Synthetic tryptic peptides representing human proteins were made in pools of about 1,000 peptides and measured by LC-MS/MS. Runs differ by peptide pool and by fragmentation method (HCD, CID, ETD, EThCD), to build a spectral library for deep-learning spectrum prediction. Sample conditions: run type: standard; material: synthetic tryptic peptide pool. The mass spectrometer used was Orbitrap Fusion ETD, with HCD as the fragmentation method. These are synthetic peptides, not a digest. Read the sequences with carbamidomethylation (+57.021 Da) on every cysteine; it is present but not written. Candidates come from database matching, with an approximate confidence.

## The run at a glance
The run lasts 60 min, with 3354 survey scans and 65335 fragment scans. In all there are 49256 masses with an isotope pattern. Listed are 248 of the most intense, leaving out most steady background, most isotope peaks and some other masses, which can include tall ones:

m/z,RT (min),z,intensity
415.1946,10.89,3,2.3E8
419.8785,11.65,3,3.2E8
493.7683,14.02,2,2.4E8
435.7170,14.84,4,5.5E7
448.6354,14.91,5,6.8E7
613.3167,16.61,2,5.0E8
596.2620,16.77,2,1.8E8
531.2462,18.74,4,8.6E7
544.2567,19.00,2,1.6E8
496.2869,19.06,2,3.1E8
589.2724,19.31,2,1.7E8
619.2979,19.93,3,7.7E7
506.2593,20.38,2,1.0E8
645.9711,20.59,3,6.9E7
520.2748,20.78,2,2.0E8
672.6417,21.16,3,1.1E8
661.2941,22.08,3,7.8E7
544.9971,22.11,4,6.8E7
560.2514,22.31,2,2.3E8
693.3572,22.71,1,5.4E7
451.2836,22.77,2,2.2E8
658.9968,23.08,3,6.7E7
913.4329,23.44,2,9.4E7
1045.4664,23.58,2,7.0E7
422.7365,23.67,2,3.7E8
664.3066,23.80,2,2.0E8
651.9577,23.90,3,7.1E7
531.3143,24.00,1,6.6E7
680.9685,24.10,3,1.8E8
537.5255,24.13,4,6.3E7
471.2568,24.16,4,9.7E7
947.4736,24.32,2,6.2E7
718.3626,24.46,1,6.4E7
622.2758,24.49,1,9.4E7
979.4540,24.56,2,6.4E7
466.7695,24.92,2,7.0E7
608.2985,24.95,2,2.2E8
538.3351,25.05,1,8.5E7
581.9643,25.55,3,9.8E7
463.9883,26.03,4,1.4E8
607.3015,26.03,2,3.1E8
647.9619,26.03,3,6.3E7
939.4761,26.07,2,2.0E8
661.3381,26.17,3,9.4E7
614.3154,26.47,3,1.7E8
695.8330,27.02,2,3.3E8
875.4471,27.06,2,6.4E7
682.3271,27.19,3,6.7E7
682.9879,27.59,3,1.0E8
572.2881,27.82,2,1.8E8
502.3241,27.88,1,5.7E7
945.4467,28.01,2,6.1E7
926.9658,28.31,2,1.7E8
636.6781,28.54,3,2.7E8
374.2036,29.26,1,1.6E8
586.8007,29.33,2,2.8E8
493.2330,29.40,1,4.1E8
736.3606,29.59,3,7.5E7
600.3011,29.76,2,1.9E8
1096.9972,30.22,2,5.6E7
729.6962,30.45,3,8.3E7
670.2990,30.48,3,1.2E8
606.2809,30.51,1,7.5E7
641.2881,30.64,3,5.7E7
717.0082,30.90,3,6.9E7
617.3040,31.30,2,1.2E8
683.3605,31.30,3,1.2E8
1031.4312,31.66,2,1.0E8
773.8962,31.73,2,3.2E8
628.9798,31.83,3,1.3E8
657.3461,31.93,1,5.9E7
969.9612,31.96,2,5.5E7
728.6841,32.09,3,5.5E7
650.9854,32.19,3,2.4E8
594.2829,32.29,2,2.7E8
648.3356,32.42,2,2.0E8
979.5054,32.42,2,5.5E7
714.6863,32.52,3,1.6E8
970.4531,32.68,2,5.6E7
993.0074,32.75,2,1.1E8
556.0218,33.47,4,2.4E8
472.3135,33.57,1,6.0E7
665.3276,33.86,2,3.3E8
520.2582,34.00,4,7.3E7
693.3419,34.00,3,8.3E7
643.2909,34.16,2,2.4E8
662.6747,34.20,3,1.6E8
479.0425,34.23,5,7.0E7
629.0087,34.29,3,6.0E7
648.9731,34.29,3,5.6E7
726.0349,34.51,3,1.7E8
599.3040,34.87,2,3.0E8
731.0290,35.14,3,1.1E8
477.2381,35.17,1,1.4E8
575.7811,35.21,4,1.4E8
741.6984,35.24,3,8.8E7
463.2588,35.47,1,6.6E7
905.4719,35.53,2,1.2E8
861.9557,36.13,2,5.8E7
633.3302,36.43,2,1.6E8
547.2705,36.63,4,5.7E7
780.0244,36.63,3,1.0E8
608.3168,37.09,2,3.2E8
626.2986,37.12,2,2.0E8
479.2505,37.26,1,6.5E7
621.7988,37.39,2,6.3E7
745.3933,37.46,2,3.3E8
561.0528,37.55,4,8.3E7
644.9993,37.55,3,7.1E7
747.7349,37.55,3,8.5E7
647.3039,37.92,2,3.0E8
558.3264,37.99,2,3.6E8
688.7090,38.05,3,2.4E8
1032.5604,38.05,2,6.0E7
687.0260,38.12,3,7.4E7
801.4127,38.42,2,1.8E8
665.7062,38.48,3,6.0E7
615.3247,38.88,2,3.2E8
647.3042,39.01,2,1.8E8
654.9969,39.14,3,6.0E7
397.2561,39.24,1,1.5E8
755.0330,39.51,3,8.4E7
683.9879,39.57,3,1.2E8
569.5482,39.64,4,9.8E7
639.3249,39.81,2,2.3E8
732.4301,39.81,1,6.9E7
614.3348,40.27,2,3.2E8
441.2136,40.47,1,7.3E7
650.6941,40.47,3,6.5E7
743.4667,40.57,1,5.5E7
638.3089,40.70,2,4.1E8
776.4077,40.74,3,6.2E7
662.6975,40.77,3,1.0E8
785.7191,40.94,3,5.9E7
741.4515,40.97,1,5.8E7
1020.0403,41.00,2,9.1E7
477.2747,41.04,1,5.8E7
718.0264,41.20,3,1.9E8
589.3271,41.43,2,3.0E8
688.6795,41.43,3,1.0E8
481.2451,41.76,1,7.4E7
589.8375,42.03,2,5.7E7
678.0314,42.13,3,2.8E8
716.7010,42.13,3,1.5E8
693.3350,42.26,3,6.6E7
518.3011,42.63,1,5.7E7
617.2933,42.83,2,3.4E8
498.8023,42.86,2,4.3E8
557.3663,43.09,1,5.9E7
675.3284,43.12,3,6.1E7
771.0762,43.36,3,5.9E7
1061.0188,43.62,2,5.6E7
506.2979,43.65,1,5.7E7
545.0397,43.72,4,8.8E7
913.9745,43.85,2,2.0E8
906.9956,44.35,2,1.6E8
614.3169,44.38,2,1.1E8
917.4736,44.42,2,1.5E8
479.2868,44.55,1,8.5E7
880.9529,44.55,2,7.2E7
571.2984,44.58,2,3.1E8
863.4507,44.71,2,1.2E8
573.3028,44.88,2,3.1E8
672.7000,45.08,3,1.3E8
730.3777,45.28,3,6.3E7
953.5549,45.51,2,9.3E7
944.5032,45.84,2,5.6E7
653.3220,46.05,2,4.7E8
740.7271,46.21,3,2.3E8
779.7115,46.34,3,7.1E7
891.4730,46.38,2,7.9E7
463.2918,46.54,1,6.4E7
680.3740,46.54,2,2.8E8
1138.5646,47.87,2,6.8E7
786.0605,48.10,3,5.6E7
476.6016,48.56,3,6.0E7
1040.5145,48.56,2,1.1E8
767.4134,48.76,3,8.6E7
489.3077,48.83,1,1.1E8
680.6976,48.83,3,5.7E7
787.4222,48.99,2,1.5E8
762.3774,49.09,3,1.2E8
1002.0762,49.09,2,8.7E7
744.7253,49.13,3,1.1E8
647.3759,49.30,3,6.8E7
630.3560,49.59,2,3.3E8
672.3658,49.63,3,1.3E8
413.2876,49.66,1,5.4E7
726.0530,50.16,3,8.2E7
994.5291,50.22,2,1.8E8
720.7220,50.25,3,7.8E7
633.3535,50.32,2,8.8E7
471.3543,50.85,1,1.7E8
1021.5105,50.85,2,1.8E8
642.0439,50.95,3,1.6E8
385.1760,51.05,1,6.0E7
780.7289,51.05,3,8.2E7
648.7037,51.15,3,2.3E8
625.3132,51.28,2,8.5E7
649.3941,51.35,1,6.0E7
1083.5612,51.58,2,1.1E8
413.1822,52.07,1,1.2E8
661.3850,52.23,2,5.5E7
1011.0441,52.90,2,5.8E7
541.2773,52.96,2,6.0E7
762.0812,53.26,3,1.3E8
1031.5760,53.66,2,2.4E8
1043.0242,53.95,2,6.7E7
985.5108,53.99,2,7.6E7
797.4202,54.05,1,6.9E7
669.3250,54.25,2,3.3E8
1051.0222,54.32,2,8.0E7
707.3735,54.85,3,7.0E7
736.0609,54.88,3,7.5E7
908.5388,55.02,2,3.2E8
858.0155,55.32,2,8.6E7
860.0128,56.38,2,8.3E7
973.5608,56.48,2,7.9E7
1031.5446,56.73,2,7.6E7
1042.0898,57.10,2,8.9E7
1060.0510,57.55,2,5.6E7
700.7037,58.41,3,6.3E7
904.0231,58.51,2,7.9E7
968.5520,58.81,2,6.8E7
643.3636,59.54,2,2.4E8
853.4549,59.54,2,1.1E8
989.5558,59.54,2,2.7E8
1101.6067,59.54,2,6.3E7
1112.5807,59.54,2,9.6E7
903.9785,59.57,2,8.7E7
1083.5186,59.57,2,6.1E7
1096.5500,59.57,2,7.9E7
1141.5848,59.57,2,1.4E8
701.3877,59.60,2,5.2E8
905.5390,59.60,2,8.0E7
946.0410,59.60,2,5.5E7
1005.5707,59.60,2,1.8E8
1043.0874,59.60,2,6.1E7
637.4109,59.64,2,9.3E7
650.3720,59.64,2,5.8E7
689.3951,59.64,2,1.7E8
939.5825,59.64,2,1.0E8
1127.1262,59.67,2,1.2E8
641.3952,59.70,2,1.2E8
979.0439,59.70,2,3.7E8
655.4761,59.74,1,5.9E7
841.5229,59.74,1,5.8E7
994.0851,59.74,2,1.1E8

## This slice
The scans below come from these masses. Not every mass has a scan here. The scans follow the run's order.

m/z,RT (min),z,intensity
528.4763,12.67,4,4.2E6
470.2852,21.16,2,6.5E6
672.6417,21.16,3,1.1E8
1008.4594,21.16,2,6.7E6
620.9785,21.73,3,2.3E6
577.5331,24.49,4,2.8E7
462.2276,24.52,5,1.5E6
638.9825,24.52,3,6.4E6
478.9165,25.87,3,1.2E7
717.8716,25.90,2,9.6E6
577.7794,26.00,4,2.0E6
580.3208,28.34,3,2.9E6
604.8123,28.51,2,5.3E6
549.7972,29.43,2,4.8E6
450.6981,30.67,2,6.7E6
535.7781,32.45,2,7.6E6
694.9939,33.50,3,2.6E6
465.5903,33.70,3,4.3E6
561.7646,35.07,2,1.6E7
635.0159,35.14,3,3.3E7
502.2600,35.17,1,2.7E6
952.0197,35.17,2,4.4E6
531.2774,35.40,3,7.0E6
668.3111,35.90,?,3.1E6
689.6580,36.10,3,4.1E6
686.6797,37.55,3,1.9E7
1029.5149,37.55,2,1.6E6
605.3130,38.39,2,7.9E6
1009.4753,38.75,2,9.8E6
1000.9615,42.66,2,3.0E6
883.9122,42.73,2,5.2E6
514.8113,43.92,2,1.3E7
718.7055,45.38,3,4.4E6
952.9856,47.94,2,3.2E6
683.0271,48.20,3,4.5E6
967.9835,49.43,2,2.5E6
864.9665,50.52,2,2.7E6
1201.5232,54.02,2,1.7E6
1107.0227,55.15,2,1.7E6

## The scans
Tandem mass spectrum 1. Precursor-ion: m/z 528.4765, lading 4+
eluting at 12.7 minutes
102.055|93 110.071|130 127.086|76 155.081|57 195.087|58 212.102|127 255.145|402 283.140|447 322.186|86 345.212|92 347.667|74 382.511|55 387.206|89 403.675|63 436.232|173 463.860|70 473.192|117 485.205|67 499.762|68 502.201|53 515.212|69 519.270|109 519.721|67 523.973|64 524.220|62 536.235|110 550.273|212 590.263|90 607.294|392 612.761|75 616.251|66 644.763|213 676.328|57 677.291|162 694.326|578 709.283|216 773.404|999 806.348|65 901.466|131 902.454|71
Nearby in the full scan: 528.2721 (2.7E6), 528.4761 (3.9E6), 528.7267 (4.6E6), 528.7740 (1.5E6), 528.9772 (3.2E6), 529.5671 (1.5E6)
Fragment annotation: nothing assigned
Possible identities: no confident match

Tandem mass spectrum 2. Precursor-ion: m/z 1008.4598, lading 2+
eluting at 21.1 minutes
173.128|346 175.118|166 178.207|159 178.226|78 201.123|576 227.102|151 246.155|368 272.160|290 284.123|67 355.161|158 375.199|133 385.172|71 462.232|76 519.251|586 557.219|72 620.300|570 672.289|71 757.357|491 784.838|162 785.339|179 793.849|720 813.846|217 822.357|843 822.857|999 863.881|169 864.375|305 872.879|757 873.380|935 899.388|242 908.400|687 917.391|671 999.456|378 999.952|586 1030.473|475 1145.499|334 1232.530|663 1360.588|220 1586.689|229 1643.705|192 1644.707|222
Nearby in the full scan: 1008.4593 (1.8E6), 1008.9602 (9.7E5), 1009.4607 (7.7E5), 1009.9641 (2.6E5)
Fragment annotation: 173.128 a2, 175.118 y1, 201.123 b2, 227.102 internal PE, 246.155 y2, 272.160 b3, 284.123 internal GPE, 355.161 internal PEQ, 375.199 y3, 385.172 internal TGPE, 462.232 y4, 519.251 y5, 557.219 internal PEQSD, 620.300 y6, 672.289 y12-NH3 2+, 757.357 y7, 784.838 y14-H2O 2+, 785.339 y14-NH3 2+, 793.849 y14 2+, 813.846 y15-NH3 2+, 822.357 y15 2+, 822.857 y15 2+ 13C, 863.881 y16-H2O 2+, 864.375 y16-NH3 2+, 872.879 y16 2+, 873.380 y16 2+ 13C, 908.400 y17 2+, 917.391 y8, 999.456 prec-H2O 2+, 999.952 prec-NH3 2+, 1030.473 y9, 1145.499 y10, 1232.530 y11, 1360.588 y12, 1586.689 y14, 1643.705 y15, 1644.707 y15 13C
Possible identities:
1. SLATGPEQSDICHTGSEAR [high]

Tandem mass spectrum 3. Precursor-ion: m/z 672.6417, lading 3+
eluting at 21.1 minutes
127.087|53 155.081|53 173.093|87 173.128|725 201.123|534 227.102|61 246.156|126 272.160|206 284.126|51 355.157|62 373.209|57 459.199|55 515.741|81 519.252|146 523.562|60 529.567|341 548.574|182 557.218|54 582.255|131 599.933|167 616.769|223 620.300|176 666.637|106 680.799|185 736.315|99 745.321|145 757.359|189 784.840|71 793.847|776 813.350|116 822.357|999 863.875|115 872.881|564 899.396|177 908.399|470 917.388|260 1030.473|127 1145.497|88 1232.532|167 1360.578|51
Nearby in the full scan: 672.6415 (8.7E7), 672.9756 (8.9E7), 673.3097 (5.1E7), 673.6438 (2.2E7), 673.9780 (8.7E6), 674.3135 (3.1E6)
The same neutral mass as scan 2, at another charge and at about the same time. Recurring here: scan 2's y8, y9, y10, y11, y14 2+, y15 2+, y16 2+ and y17 2+.
Fragment annotation: 127.087 internal GP-CO, 155.081 internal GP, 173.093 internal AT, 173.128 a2, 201.123 b2, 227.102 internal PE, 246.156 y2, 272.160 b3, 284.126 internal GPE, 355.157 internal PEQ, 373.209 b4, 459.199 y8 2+, 515.741 y9 2+, 519.252 y5, 557.218 internal PEQSD, 582.255 y16 3+, 616.769 y11 2+, 620.300 y6, 666.637 prec-H2O 3+, 680.799 y12 2+, 736.315 y13-H2O 2+, 745.321 y13 2+, 757.359 y7, 784.840 y14-H2O 2+, 793.847 y14 2+, 813.350 y15-H2O 2+, 822.357 y15 2+, 863.875 y16-H2O 2+, 872.881 y16 2+, 908.399 y17 2+, 917.388 y8, 1030.473 y9, 1145.497 y10, 1232.532 y11
Possible identities:
1. SLATGPEQSDICHTGSEAR [high]

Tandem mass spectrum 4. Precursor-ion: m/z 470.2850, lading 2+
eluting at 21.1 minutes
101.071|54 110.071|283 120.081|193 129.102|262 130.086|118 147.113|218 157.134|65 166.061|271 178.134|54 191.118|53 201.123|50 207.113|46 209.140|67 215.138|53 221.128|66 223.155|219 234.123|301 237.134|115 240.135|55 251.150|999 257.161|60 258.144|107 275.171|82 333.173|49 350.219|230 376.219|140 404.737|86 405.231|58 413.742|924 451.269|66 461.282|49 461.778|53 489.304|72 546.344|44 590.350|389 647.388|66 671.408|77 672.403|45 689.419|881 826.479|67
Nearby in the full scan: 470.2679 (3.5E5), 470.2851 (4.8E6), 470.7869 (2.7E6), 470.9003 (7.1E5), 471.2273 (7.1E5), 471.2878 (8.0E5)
Fragment annotation: 101.071 imm. Q, 110.071 imm. H, 129.102 y1-H2O, 130.086 y1-NH3, 147.113 y1, 201.123 internal VT, 209.140 internal HV-CO, 215.138 internal TL, 223.155 a2, 237.134 internal HV, 251.150 b2, 257.161 y2-H2O, 258.144 y2-NH3, 275.171 y2, 350.219 b3, 376.219 y3, 404.737 y7-H2O 2+, 405.231 y7-NH3 2+, 413.742 y7 2+, 451.269 b4, 461.282 prec-H2O 2+, 461.778 prec-H2O 2+ 13C, 489.304 y4, 546.344 b5-H2O, 590.350 y5, 647.388 b6-H2O, 671.408 y6-H2O, 672.403 y6-H2O 13C, 689.419 y6, 826.479 y7
Possible identities:
1. LHVTLTQK [high]

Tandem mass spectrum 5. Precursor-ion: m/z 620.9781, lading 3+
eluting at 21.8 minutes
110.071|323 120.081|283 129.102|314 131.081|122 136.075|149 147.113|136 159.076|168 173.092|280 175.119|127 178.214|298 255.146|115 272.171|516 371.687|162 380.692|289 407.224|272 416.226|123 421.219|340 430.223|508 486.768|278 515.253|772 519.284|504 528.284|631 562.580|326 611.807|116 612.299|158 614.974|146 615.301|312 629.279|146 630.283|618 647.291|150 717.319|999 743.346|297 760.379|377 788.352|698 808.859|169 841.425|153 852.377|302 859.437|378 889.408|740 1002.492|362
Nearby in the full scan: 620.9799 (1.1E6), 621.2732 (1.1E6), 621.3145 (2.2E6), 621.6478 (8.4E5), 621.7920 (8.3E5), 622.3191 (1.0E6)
Fragment annotation: 110.071 imm. H, 131.081 internal AS-CO, 159.076 internal AS, 173.092 a2, 175.119 y1, 255.146 y2-NH3, 272.171 y2, 371.687 b7-H2O 2+, 380.692 b7 2+, 421.219 b8-H2O 2+, 430.223 b8 2+, 486.768 b9 2+, 515.253 y5, 528.284 b10-H2O 2+, 614.974 prec-H2O 3+, 615.301 prec-NH3 3+, 629.279 b6-H2O, 630.283 y6, 647.291 b6, 717.319 y7, 760.379 b7, 788.352 y8, 841.425 b8-H2O, 859.437 b8, 889.408 y9, 1002.492 y10
Possible identities:
1. EATAHHLVLTASDGGEPR [high]

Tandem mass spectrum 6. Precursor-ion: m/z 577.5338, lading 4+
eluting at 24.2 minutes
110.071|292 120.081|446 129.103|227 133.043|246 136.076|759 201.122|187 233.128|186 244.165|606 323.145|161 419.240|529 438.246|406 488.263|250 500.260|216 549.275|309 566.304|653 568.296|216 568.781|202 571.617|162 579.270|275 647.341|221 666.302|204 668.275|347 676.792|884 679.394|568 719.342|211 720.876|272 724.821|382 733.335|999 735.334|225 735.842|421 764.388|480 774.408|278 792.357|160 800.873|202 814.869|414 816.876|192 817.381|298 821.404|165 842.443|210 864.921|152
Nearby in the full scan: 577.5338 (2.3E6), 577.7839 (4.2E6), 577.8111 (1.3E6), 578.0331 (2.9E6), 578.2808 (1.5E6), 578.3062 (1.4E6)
Fragment annotation: 110.071 imm. H, 120.081 imm. F, 129.103 y1-H2O, 133.043 imm. C(cam), 136.076 imm. Y, 244.165 y2, 323.145 internal QGH, 419.240 b3, 438.246 y4, 549.275 y5-NH3, 566.304 y5, 579.270 b4, 647.341 y11 2+, 666.302 b5, 668.275 b11-NH3 2+, 676.792 b11 2+, 679.394 y6, 720.876 y12 2+, 724.821 b12-NH3 2+, 733.335 b12 2+, 764.388 y13 2+, 814.869 b13 2+, 821.404 y14 2+, 864.921 y15 2+
Possible identities:
1. RYVCSNSFSHNLYLQGHPK [high]

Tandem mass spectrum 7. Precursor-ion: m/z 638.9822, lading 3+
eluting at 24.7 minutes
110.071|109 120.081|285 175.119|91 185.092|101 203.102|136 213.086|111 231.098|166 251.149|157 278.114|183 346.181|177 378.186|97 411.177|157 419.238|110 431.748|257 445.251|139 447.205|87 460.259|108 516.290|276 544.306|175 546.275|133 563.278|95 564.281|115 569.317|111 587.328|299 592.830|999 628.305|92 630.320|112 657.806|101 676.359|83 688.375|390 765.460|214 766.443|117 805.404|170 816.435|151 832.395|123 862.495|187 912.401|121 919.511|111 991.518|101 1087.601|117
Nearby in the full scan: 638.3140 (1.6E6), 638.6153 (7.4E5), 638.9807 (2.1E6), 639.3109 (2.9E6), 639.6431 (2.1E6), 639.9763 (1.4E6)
Fragment annotation: 110.071 imm. H, 175.119 y1, 203.102 a2, 213.086 b2-H2O, 231.098 b2, 251.149 internal LH, 431.748 y8 2+, 460.259 y9 2+, 544.306 y11 2+, 569.317 y5, 592.830 y12 2+, 862.495 y8, 919.511 y9, 1087.601 y11
Possible identities:
1. ETANGEEPPAGPPVSLHGR [fairly high]

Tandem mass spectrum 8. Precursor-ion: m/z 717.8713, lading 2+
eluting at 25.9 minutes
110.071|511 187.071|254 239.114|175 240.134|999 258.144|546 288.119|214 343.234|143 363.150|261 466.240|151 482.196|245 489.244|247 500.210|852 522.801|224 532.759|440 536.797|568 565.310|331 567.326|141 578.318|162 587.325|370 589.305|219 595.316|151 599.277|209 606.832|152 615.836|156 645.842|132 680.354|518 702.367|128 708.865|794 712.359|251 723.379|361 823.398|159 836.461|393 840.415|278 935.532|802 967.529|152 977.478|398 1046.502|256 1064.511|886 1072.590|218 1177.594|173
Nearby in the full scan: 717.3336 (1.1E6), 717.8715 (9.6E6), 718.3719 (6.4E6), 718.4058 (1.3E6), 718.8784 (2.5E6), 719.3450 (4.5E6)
Fragment annotation: 110.071 imm. H, 187.071 y2-H2O, 239.114 internal HT, 240.134 b3-H2O, 258.144 b3, 288.119 internal TGE, 363.150 y4, 466.240 internal ISHQ, 482.196 y5-H2O, 489.244 y9 2+, 500.210 y5, 532.759 y10 2+, 536.797 b10 2+, 567.326 a6, 578.318 b11-H2O 2+, 587.325 b11 2+, 589.305 y11 2+, 595.316 b6, 599.277 y6, 606.832 b12-H2O 2+, 615.836 b12 2+, 645.842 y12 2+, 680.354 b13 2+, 708.865 prec-H2O 2+, 712.359 y7, 723.379 b7, 823.398 y8-NH3, 836.461 b8, 840.415 y8, 935.532 b9, 977.478 y9, 1046.502 y10-H2O, 1064.511 y10, 1072.590 b10, 1177.594 y11
Possible identities:
1. GSLISHQLVHTGEG [high]

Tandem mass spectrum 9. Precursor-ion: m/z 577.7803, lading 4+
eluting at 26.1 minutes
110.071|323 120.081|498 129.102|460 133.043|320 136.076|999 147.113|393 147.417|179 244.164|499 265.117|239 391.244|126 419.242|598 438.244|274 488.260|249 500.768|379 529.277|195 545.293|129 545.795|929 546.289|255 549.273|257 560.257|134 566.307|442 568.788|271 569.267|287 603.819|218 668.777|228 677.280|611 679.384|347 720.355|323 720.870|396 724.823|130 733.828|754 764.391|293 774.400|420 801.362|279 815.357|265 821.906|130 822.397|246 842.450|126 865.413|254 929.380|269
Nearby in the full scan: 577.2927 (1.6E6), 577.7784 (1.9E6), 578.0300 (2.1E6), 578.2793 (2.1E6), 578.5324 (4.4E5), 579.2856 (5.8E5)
Against scan 6, this peptide measures about 0.99 Da heavier. Shared peaks include scan 6's b3, y2, y4, y5, y6, y12 2+ and y13 2+. Shifted by that mass, divided by the ion's charge: that scan's b11 2+ to 677.280, b12 2+ to 733.828, b13 2+ to 815.357, y14 2+ to 821.906, y15 2+ to 865.413.
Fragment annotation: 110.071 imm. H, 120.081 imm. F, 129.102 y1-H2O, 133.043 imm. C(cam), 136.076 imm. Y, 147.113 y1, 244.164 y2, 391.244 a3, 419.242 b3, 438.244 y4, 549.273 y5-NH3, 566.307 y5, 603.819 y10 2+, 668.777 b11-NH3 2+, 677.280 b11 2+, 679.384 y6, 720.870 y12 2+, 724.823 b12-H2O 2+, 733.828 b12 2+, 764.391 y13 2+, 815.357 b13 2+, 821.906 y14 2+, 822.397 y14 2+ 13C, 842.450 y7, 865.413 y15 2+
Possible identities:
1. RYVCSN(deam)SFSHNLYLQGHPK [fairly high]

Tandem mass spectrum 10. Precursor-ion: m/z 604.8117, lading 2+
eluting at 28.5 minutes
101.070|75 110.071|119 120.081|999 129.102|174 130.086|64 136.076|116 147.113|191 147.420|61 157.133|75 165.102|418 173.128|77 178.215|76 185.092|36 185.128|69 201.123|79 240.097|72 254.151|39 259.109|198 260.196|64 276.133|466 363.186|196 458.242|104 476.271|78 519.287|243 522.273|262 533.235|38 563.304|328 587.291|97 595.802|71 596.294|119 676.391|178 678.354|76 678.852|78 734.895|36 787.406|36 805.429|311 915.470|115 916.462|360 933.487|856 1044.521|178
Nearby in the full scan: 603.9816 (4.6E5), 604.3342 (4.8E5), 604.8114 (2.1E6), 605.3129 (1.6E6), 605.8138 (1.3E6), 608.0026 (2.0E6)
Fragment annotation: 101.070 imm. Q, 120.081 imm. F, 129.102 y1-H2O, 130.086 y1-NH3, 147.113 y1, 173.128 internal LS-CO, 201.123 internal LS, 259.109 b2-NH3, 276.133 b2, 363.186 y3, 458.242 y8-H2O 2+, 476.271 y4, 522.273 y9-H2O 2+, 533.235 b4, 563.304 y5, 595.802 prec-H2O 2+, 596.294 prec-NH3 2+, 676.391 y6, 805.429 y7
Possible identities:
1. FQQELSLSEK [high]

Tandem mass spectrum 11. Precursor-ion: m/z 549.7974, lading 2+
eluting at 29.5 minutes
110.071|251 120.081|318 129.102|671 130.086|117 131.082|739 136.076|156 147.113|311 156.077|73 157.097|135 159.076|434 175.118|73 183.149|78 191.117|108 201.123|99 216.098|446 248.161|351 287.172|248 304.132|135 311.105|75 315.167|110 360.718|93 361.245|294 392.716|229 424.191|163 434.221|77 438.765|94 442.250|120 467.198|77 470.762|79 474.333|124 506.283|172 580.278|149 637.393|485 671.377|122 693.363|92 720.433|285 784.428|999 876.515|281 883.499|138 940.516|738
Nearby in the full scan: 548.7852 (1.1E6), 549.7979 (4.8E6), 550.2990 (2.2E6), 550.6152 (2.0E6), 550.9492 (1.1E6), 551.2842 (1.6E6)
Fragment annotation: 129.102 y1-H2O, 130.086 y1-NH3, 131.082 a2, 136.076 imm. Y, 147.113 y1, 157.097 internal GV, 159.076 b2, 216.098 b3, 248.161 y2, 287.172 a4, 304.132 internal GVM(ox), 311.105 internal M(ox)Y, 315.167 b4, 360.718 y6-CH4SO 2+, 361.245 y3, 392.716 y6 2+, 424.191 internal M(ox)YI, 438.765 y8-CH4SO 2+, 442.250 y7 2+, 467.198 internal GVM(ox)Y, 470.762 y8 2+, 474.333 y4, 506.283 y9 2+, 637.393 y5, 720.433 y6-CH4SO, 784.428 y6, 876.515 y8-CH4SO, 883.499 y7, 940.516 y8
Possible identities:
1. SAGVM(ox)YIITK [high]

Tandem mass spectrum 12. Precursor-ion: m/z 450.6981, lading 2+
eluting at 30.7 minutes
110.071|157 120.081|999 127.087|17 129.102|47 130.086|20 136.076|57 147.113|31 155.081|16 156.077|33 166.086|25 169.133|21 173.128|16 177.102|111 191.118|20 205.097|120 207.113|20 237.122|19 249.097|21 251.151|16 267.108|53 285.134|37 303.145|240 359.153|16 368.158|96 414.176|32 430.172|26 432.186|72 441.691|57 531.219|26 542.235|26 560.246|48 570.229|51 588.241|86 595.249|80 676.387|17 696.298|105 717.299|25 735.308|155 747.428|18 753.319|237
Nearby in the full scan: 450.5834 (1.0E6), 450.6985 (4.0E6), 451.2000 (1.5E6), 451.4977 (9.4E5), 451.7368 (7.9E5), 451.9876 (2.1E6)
Fragment annotation: 110.071 imm. H, 120.081 imm. F, 136.076 imm. Y, 166.086 y1, 177.102 a2, 205.097 b2, 249.097 internal EH-H2O, 267.108 internal EH, 285.134 y2-H2O, 303.145 y2, 359.153 b6-H2O 2+, 368.158 b6 2+, 414.176 y3-H2O, 430.172 internal YEH, 432.186 y3, 441.691 prec-H2O 2+, 531.219 internal TYEH, 595.249 y4, 696.298 y5, 717.299 b6-H2O, 735.308 b6, 753.319 y6
Possible identities:
1. FGTYEHF [high]

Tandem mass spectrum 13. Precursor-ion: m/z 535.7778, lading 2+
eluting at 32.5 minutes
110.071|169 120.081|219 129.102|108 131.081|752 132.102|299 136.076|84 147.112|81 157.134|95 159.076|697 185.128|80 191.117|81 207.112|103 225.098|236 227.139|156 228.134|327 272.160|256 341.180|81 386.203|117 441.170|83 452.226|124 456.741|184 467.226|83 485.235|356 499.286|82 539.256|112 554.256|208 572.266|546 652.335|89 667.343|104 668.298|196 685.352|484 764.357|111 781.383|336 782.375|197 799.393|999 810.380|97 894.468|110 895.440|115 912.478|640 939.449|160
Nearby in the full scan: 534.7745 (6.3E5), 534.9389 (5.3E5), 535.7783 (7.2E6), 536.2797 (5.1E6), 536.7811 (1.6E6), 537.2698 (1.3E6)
Fragment annotation: 110.071 imm. H, 131.081 a2, 132.102 y1, 157.134 internal AL-CO, 159.076 b2, 185.128 internal AL, 225.098 internal SH, 228.134 internal LN, 272.160 b3, 386.203 b4, 441.170 internal SHSE, 452.226 internal NLSH, 456.741 y8 2+, 467.226 y4-H2O, 485.235 y4, 499.286 b5, 554.256 y5-H2O, 572.266 y5, 667.343 y6-H2O, 685.352 y6, 781.383 y7-H2O, 782.375 y7-H2O 13C, 799.393 y7, 894.468 y8-H2O, 912.478 y8, 939.449 b9
Possible identities:
1. SALNLSHSEL [high]

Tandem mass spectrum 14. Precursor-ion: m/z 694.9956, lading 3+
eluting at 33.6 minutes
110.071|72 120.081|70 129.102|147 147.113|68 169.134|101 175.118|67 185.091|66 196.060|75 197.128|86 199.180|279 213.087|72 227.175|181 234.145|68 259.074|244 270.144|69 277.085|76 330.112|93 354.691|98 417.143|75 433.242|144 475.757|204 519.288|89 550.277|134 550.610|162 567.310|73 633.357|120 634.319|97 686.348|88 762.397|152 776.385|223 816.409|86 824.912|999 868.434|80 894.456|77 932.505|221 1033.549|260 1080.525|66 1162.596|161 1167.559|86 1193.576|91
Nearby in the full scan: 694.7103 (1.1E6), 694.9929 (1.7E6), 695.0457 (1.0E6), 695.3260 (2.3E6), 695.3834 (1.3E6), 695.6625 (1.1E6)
Fragment annotation: 120.081 imm. F, 175.118 y1, 185.091 internal SP, 213.087 b2-CH4SO, 259.074 b2-H2O, 277.085 b2, 330.112 b3-H2O, 417.143 b4-H2O, 519.288 y4, 634.319 y5, 776.385 y14 2+, 824.912 y15 2+, 868.434 y16 2+, 894.456 y7, 1080.525 y9, 1167.559 y10
Possible identities:
1. EM(ox)ASPPSSLSGEFLDTKDR [high]
Another precursor seems to contribute: ARELHTLEVTGLETVAQSK (3+), giving 147.113 y1, 234.145 y2, 433.242 y4, 633.357 y6, 762.397 y7, 932.505 y9, 1033.549 y10

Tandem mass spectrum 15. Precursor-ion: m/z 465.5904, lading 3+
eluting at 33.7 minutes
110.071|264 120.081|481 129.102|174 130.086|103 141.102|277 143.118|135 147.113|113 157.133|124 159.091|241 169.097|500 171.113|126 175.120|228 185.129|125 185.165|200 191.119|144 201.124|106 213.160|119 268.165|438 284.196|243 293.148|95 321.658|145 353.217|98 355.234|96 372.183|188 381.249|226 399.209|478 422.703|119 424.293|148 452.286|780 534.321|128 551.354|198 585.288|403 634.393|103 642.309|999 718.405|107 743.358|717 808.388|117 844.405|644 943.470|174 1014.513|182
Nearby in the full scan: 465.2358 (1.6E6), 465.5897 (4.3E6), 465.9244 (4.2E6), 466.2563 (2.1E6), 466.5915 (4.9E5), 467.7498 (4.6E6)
Fragment annotation: 110.071 imm. H, 141.102 a2, 143.118 internal AV-CO, 157.133 internal LA-CO, 159.091 imm. W, 169.097 b2, 171.113 internal AV, 175.120 y1, 185.129 internal LA, 185.165 internal VL-CO, 201.124 internal VT, 213.160 internal VL, 268.165 b3, 284.196 internal AVL, 293.148 y4 2+, 321.658 y5 2+, 355.234 internal AVLA, 372.183 y6 2+, 381.249 b4, 399.209 y3, 422.703 y7 2+, 424.293 a5, 452.286 b5, 551.354 b6, 585.288 y4, 634.393 b7-H2O, 642.309 y5, 743.358 y6, 844.405 y7, 943.470 y8, 1014.513 y9
Possible identities:
1. PAVLAVTTGWSHR [high]

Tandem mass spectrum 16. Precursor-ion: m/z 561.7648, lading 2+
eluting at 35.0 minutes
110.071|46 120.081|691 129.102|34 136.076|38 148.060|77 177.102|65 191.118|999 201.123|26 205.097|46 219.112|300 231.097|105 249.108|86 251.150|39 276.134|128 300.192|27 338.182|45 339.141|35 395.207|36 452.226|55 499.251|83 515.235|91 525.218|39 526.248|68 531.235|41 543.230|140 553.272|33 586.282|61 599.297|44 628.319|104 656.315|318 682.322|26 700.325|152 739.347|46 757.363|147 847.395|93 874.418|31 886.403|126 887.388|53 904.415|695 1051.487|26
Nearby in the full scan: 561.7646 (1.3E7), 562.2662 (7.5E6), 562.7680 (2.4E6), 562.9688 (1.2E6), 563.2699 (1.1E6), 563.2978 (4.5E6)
Fragment annotation: 110.071 imm. H, 120.081 imm. F, 148.060 y1, 177.102 internal FG-CO, 191.118 a2, 205.097 internal FG, 219.112 b2, 231.097 y2-H2O, 249.108 y2, 251.150 internal HL, 276.134 b3, 338.182 internal SHL, 339.141 internal NSH, 452.226 internal NSHL, 499.251 y4, 526.248 y9 2+, 586.282 y5, 682.322 y6-H2O, 700.325 y6, 847.395 y7, 874.418 b8, 886.403 y8-H2O, 887.388 y8-NH3, 904.415 y8, 1051.487 y9
Possible identities:
1. AFGFNSHLTE [high]

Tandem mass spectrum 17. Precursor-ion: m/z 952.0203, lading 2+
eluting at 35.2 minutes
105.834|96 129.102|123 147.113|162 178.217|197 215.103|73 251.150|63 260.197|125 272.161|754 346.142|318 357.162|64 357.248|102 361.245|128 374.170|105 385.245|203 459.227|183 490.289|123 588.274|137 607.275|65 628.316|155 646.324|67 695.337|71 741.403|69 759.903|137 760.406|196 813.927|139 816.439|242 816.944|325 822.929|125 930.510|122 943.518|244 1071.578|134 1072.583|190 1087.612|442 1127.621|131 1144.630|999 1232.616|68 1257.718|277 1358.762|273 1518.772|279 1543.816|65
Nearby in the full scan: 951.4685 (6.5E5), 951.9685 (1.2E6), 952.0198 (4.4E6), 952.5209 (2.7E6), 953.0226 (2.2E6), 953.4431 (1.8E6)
Fragment annotation: 129.102 y1-H2O, 147.113 y1, 260.197 y2, 272.161 b3, 357.248 a4, 361.245 y3, 385.245 b4, 490.289 y4, 628.316 b6-H2O, 646.324 b6, 741.403 b7-H2O, 759.903 y14 2+, 760.406 y14 2+ 13C, 1087.612 y10, 1144.630 y11, 1257.718 y12, 1358.762 y13
Possible identities:
1. TGIICTIGPASRSVETLK [high]

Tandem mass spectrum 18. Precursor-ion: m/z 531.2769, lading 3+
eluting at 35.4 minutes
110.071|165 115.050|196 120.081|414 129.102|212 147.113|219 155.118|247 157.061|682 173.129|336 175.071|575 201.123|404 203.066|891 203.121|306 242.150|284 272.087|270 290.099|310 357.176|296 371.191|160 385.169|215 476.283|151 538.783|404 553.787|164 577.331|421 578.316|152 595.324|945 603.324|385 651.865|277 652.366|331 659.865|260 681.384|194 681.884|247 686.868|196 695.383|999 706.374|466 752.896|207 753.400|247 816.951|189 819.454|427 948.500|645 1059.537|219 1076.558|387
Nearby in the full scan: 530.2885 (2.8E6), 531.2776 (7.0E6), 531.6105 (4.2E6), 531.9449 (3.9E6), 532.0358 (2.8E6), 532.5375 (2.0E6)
Fragment annotation: 129.102 y1-H2O, 147.113 y1, 173.129 internal SL-CO, 175.071 a2, 201.123 internal SL, 203.066 b2, 242.150 internal IQ, 272.087 b3-H2O, 290.099 b3, 371.191 internal IQE, 385.169 b4-H2O, 476.283 y4, 538.783 y9 2+, 577.331 y5, 595.324 y10 2+, 651.865 y11 2+, 652.366 y11 2+ 13C, 686.868 y12-NH3 2+, 695.383 y12 2+, 706.374 y6, 752.896 y13 2+, 753.400 y13 2+ 13C, 819.454 y7, 948.500 y8, 1059.537 y9-NH3, 1076.558 y9
Possible identities:
1. SDSLIQELETSNKK [high]

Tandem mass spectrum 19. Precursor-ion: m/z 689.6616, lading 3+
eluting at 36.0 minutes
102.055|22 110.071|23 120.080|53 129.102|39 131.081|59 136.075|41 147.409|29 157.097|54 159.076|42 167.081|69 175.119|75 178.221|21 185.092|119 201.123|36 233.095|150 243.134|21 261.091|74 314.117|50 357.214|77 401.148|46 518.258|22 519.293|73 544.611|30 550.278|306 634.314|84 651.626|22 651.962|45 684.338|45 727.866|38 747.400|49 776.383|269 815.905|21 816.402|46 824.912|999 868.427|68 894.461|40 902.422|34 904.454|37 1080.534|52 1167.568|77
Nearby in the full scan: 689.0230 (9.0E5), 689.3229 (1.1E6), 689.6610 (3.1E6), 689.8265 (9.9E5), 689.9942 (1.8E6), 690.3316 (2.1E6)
Against scan 14, the neutral mass is about 16.00 Da lighter. Recurring here: scan 14's y4, y5, y7, y9, y10, y14 2+, y15 2+ and y16 2+. Shifted by that mass: scan 14's b2 to 261.091.
Fragment annotation: 102.055 a1, 120.080 imm. F, 131.081 internal AS-CO, 157.097 internal SP-CO, 159.076 internal AS, 167.081 internal SP-H2O, 175.119 y1, 185.092 internal SP, 201.123 internal SL, 233.095 a2, 261.091 b2, 314.117 b3-H2O, 401.148 b4-H2O, 519.293 y4, 634.314 y5, 684.338 y12 2+, 727.866 y13 2+, 747.400 y6, 776.383 y14 2+, 815.905 y15-H2O 2+, 816.402 y15-NH3 2+, 824.912 y15 2+, 868.427 y16 2+, 894.461 y7, 1080.534 y9, 1167.568 y10
Possible identities:
1. EMASPPSSLSGEFLDTKDR [high]

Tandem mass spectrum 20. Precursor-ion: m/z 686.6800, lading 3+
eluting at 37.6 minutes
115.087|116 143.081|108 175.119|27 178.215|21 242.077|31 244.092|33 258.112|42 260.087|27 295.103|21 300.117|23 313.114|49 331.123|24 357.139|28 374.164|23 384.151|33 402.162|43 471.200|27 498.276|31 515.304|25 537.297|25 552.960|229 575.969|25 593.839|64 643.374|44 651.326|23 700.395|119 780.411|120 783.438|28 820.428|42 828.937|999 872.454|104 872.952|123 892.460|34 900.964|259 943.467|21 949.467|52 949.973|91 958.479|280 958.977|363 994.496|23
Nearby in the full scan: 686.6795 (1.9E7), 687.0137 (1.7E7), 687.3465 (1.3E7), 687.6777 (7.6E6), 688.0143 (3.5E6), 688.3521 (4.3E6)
Fragment annotation: 115.087 a2, 143.081 b2, 175.119 y1, 242.077 internal DGS-H2O, 244.092 internal ADG, 258.112 b3, 260.087 internal DGS, 331.123 internal ADGS, 357.139 internal DGSP, 374.164 a5, 384.151 b5-H2O, 402.162 b5, 471.200 internal PCNV, 498.276 y4-NH3, 515.304 y4, 537.297 y9 2+, 593.839 y10 2+, 643.374 y11 2+, 700.395 y12 2+, 780.411 y13 2+, 820.428 y14-NH3 2+, 828.937 y14 2+, 872.454 y15 2+, 872.952 y15 2+ 13C, 900.964 y16 2+, 949.467 y17-H2O 2+, 949.973 y17-NH3 2+, 958.479 y17 2+, 958.977 y17 2+ 13C
Possible identities:
1. AADGSPCNVLLCSVVPSRR [high]

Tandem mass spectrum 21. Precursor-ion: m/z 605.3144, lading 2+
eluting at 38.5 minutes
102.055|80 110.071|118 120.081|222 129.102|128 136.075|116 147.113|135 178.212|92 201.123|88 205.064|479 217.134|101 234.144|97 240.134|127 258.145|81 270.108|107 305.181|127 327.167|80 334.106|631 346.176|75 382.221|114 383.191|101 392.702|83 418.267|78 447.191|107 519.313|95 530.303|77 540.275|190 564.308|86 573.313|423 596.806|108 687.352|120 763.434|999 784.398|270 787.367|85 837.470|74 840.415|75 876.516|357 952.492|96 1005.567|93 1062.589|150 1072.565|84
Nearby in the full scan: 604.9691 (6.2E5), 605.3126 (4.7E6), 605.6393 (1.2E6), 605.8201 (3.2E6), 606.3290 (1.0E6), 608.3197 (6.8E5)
Fragment annotation: 102.055 imm. E, 120.081 imm. F, 129.102 y1-H2O, 147.113 y1, 205.064 b2, 234.144 y2, 270.108 b3-CH4SO, 305.181 y3, 334.106 b3, 346.176 internal PFT, 382.221 y7 2+, 383.191 b4-CH4SO, 418.267 y4, 447.191 b4, 519.313 y5, 530.303 internal PFTIA, 573.313 prec-CH4SO 2+, 596.806 prec-NH3 2+, 763.434 y7, 876.516 y8, 1005.567 y9, 1062.589 y10
Possible identities:
1. M(ox)GELPFTIASK [high]

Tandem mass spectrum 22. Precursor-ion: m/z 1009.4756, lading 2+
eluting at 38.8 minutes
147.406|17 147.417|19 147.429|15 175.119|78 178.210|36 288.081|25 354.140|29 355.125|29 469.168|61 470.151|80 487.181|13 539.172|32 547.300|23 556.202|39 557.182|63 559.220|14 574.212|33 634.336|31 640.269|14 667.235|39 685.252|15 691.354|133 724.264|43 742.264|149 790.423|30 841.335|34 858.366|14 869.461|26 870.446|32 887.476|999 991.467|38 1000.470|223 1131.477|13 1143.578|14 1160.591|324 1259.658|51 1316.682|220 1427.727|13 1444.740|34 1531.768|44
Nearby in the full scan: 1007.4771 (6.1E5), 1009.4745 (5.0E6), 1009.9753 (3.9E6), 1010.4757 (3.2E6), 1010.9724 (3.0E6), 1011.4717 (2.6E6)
Fragment annotation: 175.119 y1, 288.081 internal GDD, 354.140 b4-H2O, 355.125 b4-NH3, 469.168 b5-H2O, 470.151 b5-NH3, 487.181 b5, 547.300 y4, 556.202 b6-H2O, 557.182 b6-NH3, 574.212 b6, 634.336 y5, 691.354 y6, 742.264 b8-NH3, 790.423 y7, 841.335 b9-NH3, 858.366 b9, 869.461 y8-H2O, 870.446 y8-NH3, 887.476 y8, 1000.470 prec-H2O 2+, 1131.477 b11, 1143.578 y10-NH3, 1160.591 y10, 1259.658 y11, 1316.682 y12, 1427.727 y13-NH3, 1444.740 y13, 1531.768 y14
Possible identities:
1. QAGDDSQGVCIPVGSCLVR [high]

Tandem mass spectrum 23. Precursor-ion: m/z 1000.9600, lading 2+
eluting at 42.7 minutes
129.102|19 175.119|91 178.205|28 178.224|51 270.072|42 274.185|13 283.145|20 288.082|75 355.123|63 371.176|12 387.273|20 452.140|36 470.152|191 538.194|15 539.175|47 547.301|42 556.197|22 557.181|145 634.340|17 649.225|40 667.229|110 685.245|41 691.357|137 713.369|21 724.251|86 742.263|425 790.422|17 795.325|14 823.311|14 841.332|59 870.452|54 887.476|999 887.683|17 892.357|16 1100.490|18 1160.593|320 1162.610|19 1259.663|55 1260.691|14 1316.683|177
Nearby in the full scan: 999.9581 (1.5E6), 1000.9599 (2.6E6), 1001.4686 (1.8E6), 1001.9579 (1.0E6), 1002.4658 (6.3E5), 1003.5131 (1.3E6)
Compared with scan 22, the neutral mass is about 17.03 Da lighter. Shared peaks include scan 22's y4, y5, y6, y7, y8, y10, y11 and y12. Moved by the same mass: scan 22's b5 to 470.152, b6 to 557.181, b9 to 841.332.
Fragment annotation: 175.119 y1, 274.185 y2, 288.082 internal GDD, 355.123 b4, 371.176 internal CIP, 387.273 y3, 452.140 b5-H2O, 470.152 b5, 539.175 b6-H2O, 547.301 y4, 557.181 b6, 634.340 y5, 667.229 b7-H2O, 685.245 b7, 691.357 y6, 724.251 b8-H2O, 742.263 b8, 790.422 y7, 823.311 b9-H2O, 841.332 b9, 870.452 y8-NH3, 887.476 y8, 1160.593 y10, 1259.663 y11, 1316.683 y12
Possible identities:
1. (pyro)-QAGDDSQGVCIPVGSCLVR [high]

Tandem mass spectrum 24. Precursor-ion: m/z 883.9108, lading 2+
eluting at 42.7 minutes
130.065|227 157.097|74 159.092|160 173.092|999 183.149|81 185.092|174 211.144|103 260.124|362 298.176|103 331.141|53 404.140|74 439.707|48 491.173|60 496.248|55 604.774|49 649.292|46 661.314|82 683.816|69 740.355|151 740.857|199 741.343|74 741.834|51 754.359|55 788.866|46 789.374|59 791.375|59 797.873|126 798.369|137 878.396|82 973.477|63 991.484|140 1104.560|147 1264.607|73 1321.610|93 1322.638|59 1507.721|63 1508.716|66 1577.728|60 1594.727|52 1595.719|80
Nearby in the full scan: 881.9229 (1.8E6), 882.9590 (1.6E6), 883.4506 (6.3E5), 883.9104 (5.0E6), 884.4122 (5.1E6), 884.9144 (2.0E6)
Fragment annotation: 157.097 internal PS-CO, 159.092 imm. W, 173.092 y2, 183.149 a2, 185.092 internal PS, 211.144 b2, 260.124 y3, 298.176 b3, 331.141 internal LCG, 404.140 internal CGW, 439.707 b9 2+, 491.173 internal CGWS, 496.248 b10 2+, 661.314 b13 2+, 754.359 b14 2+, 788.866 b15-H2O 2+, 789.374 b15-H2O 2+ 13C, 791.375 b8, 797.873 b15 2+, 798.369 b15 2+ 13C, 878.396 b9, 973.477 b10-H2O, 991.484 b10, 1104.560 b11, 1264.607 b12, 1321.610 b13, 1507.721 b14, 1508.716 b14 13C, 1594.727 b15, 1595.719 b15 13C
Possible identities:
1. LPSPDSGHSLLCGWSPG [high]

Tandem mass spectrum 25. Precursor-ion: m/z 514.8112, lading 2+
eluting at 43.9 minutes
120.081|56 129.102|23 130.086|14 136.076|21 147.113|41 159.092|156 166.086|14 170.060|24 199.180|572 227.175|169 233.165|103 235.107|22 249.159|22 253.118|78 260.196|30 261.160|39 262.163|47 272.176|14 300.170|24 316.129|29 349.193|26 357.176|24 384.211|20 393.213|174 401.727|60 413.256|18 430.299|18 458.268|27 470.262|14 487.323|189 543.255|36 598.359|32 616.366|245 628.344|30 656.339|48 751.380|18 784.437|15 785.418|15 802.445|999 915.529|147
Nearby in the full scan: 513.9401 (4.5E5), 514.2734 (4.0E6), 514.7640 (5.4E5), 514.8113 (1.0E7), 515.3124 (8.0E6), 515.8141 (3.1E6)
Fragment annotation: 129.102 y1-H2O, 130.086 y1-NH3, 147.113 y1, 159.092 imm. W, 199.180 a2, 227.175 b2, 260.196 y2, 300.170 y6-NH3 2+, 316.129 internal WE, 357.176 internal EGGL, 393.213 y7-NH3 2+, 401.727 y7 2+, 413.256 b3, 430.299 y4, 458.268 y8 2+, 487.323 y5, 598.359 y6-H2O, 616.366 y6, 628.344 a6, 656.339 b6, 784.437 y7-H2O, 785.418 y7-NH3, 802.445 y7, 915.529 y8
Possible identities:
1. LLWEGGLIK [high]

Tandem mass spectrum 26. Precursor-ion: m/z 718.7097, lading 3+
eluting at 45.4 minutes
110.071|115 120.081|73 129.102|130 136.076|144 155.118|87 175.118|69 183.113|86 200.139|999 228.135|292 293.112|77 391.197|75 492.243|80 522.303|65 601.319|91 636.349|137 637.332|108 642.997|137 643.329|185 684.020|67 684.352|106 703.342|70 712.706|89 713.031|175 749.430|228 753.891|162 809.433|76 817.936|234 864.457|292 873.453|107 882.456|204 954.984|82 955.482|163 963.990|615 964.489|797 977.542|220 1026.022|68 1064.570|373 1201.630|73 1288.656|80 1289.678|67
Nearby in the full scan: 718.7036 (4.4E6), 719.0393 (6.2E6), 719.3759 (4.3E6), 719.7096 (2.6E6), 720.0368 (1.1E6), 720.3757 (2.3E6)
Fragment annotation: 110.071 imm. H, 120.081 imm. F, 136.076 imm. Y, 175.118 y1, 200.139 a2, 228.135 b2, 293.112 internal YE, 391.197 b3, 492.243 internal YEKA, 522.303 y4, 601.319 y10 2+, 636.349 y5, 642.997 y16 3+, 643.329 y16 3+ 13C, 703.342 b12 2+, 712.706 prec-H2O 3+, 713.031 prec-NH3 3+, 749.430 y6, 753.891 y13 2+, 817.936 y14 2+, 864.457 y7, 873.453 y15-H2O 2+, 882.456 y15 2+, 954.984 y16-H2O 2+, 955.482 y16-NH3 2+, 963.990 y16 2+, 964.489 y16 2+ 13C, 977.542 y8, 1064.570 y9, 1201.630 y10, 1288.656 y11, 1289.678 y11 13C
Possible identities:
1. NIYEKAFSHSLDLNSIFR [fairly high]

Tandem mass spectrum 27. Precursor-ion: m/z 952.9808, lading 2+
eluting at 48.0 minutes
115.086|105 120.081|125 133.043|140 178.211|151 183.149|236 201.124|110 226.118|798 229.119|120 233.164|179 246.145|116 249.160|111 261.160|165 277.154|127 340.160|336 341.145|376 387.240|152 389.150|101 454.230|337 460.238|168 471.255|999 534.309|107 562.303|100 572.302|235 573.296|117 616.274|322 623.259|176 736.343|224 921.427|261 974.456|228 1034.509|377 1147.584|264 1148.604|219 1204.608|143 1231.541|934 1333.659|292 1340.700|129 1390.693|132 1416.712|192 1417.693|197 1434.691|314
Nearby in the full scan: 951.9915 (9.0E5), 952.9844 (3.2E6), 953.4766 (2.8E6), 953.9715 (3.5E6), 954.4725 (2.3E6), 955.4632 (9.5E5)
Fragment annotation: 133.043 imm. C(cam), 201.124 a2, 226.118 internal PQ, 229.119 b2, 246.145 y2, 340.160 internal PQN, 389.150 b3, 454.230 y4-NH3, 471.255 y4, 572.302 y5, 573.296 y5 13C, 623.259 b5, 736.343 b6, 921.427 b8, 1034.509 b9, 1147.584 b10, 1148.604 b10 13C, 1204.608 b11, 1333.659 b12, 1416.712 b13-H2O, 1417.693 b13-NH3, 1434.691 b13
Possible identities:
1. DLCPHLGQILGETPQNL [high]

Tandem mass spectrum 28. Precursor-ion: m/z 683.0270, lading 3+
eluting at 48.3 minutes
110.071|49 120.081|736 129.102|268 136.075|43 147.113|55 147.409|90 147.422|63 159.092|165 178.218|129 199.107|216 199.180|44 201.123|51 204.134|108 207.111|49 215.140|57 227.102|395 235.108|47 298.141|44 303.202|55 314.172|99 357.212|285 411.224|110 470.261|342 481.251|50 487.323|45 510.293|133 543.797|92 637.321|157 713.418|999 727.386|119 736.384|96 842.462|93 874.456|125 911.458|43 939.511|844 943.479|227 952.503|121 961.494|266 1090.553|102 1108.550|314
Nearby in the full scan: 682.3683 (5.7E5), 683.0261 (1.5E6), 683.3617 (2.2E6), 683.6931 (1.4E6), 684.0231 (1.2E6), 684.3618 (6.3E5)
Fragment annotation: 120.081 imm. F, 129.102 y1-H2O, 147.113 y1, 159.092 imm. W, 199.107 internal PE-CO, 204.134 y2, 207.111 internal FS-CO, 227.102 internal PE, 235.108 internal FS, 298.141 internal PEA, 303.202 y3, 314.172 internal EAL, 357.212 y7 2+, 411.224 internal PEAL, 470.261 y9 2+, 481.251 b8 2+, 487.323 y5, 510.293 internal PEALV, 543.797 y10 2+, 637.321 internal PEPEAL, 713.418 y7, 727.386 b6, 842.462 y8, 874.456 b7, 939.511 y9, 943.479 b8-H2O, 961.494 b8, 1090.553 b9-H2O, 1108.550 b9
Possible identities:
1. KLGNQWFSFPEPEALVGK [high]

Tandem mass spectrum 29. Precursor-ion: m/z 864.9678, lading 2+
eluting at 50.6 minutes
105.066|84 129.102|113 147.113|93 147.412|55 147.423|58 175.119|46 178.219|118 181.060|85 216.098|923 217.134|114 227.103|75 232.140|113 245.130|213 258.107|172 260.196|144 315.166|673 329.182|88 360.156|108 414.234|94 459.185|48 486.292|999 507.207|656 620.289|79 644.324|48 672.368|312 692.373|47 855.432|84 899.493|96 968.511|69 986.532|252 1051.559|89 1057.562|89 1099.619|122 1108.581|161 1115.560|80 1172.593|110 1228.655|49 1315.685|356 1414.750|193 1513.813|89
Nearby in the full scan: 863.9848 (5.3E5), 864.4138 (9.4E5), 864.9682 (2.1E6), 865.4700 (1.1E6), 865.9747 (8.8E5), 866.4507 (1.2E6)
Fragment annotation: 129.102 y1-H2O, 147.113 y1, 216.098 b2, 227.103 internal PE, 260.196 y2, 315.166 b3, 414.234 b4, 486.292 y4, 672.368 y5, 899.493 y7, 968.511 y8-H2O, 986.532 y8, 1057.562 b10, 1099.619 y9, 1228.655 y10, 1315.685 y11, 1414.750 y12, 1513.813 y13
Possible identities:
1. SQVVSELSNIWPELK [fairly high]

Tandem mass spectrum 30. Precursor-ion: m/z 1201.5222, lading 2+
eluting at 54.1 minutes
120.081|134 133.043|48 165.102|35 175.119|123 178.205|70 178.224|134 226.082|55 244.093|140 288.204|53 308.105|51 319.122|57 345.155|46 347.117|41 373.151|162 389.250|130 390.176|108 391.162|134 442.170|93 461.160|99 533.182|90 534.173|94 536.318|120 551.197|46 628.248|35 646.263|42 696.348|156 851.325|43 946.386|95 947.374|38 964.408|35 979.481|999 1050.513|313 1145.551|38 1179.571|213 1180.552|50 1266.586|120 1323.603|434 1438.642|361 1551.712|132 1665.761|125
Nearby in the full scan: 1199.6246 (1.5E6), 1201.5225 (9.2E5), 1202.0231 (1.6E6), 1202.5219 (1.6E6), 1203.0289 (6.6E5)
Fragment annotation: 120.081 imm. F, 133.043 imm. C(cam), 175.119 y1, 226.082 b2-H2O, 244.093 b2, 288.204 y2, 308.105 internal FC, 319.122 internal CW-CO, 347.117 internal CW, 373.151 b3-H2O, 389.250 y3, 391.162 b3, 461.160 internal CWN, 533.182 b4-H2O, 534.173 b4-NH3, 536.318 y4, 551.197 b4, 696.348 y5, 851.325 b6, 946.386 b7-H2O, 947.374 b7-NH3, 964.408 b7, 979.481 y7, 1050.513 y8, 1179.571 y9, 1266.586 y10, 1323.603 y11, 1438.642 y12, 1551.712 y13, 1665.761 y14
Possible identities:
1. ENFCWNLDGSEAPWCFTLR [high]

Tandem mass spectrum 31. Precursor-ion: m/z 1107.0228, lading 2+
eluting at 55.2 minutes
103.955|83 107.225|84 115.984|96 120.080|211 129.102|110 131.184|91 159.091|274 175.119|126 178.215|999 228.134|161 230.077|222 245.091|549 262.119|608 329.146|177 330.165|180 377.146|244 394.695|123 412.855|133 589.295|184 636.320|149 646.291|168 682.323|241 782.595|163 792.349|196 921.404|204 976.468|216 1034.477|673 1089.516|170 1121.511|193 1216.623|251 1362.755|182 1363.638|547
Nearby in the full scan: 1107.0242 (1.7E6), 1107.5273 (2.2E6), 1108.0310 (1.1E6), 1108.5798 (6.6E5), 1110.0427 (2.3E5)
Fragment annotation: nothing assigned
Possible identities: unknown

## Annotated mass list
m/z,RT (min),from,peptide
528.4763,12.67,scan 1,unlabelled
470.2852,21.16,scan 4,LHVTLTQK
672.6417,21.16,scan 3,SLATGPEQSDICHTGSEAR
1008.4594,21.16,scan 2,SLATGPEQSDICHTGSEAR
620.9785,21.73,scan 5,EATAHHLVLTASDGGEPR
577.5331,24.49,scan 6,RYVCSNSFSHNLYLQGHPK
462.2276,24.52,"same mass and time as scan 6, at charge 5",RYVCSNSFSHNLYLQGHPK
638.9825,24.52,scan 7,ETANGEEPPAGPPVSLHGR
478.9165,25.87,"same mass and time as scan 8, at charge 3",GSLISHQLVHTGEG
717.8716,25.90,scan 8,GSLISHQLVHTGEG
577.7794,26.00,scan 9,RYVCSN(deam)SFSHNLYLQGHPK
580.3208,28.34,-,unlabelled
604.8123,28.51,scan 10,FQQELSLSEK
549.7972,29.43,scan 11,SAGVM(ox)YIITK
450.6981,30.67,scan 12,FGTYEHF
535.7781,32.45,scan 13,SALNLSHSEL
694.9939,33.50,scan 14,EM(ox)ASPPSSLSGEFLDTKDR
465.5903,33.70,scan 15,PAVLAVTTGWSHR
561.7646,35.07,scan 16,AFGFNSHLTE
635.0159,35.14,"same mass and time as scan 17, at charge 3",TGIICTIGPASRSVETLK
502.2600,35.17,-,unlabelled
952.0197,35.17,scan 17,TGIICTIGPASRSVETLK
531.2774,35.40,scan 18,SDSLIQELETSNKK
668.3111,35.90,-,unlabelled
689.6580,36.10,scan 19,EMASPPSSLSGEFLDTKDR
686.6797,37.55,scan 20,AADGSPCNVLLCSVVPSRR
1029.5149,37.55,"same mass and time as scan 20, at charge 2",AADGSPCNVLLCSVVPSRR
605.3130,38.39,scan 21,M(ox)GELPFTIASK
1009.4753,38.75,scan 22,QAGDDSQGVCIPVGSCLVR
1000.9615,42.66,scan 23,(pyro)-QAGDDSQGVCIPVGSCLVR
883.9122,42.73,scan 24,LPSPDSGHSLLCGWSPG
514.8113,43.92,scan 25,LLWEGGLIK
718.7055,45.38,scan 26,NIYEKAFSHSLDLNSIFR
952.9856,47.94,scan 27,DLCPHLGQILGETPQNL
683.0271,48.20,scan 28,KLGNQWFSFPEPEALVGK
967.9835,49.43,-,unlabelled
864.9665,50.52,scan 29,SQVVSELSNIWPELK
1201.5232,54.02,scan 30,ENFCWNLDGSEAPWCFTLR
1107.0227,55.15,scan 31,unlabelled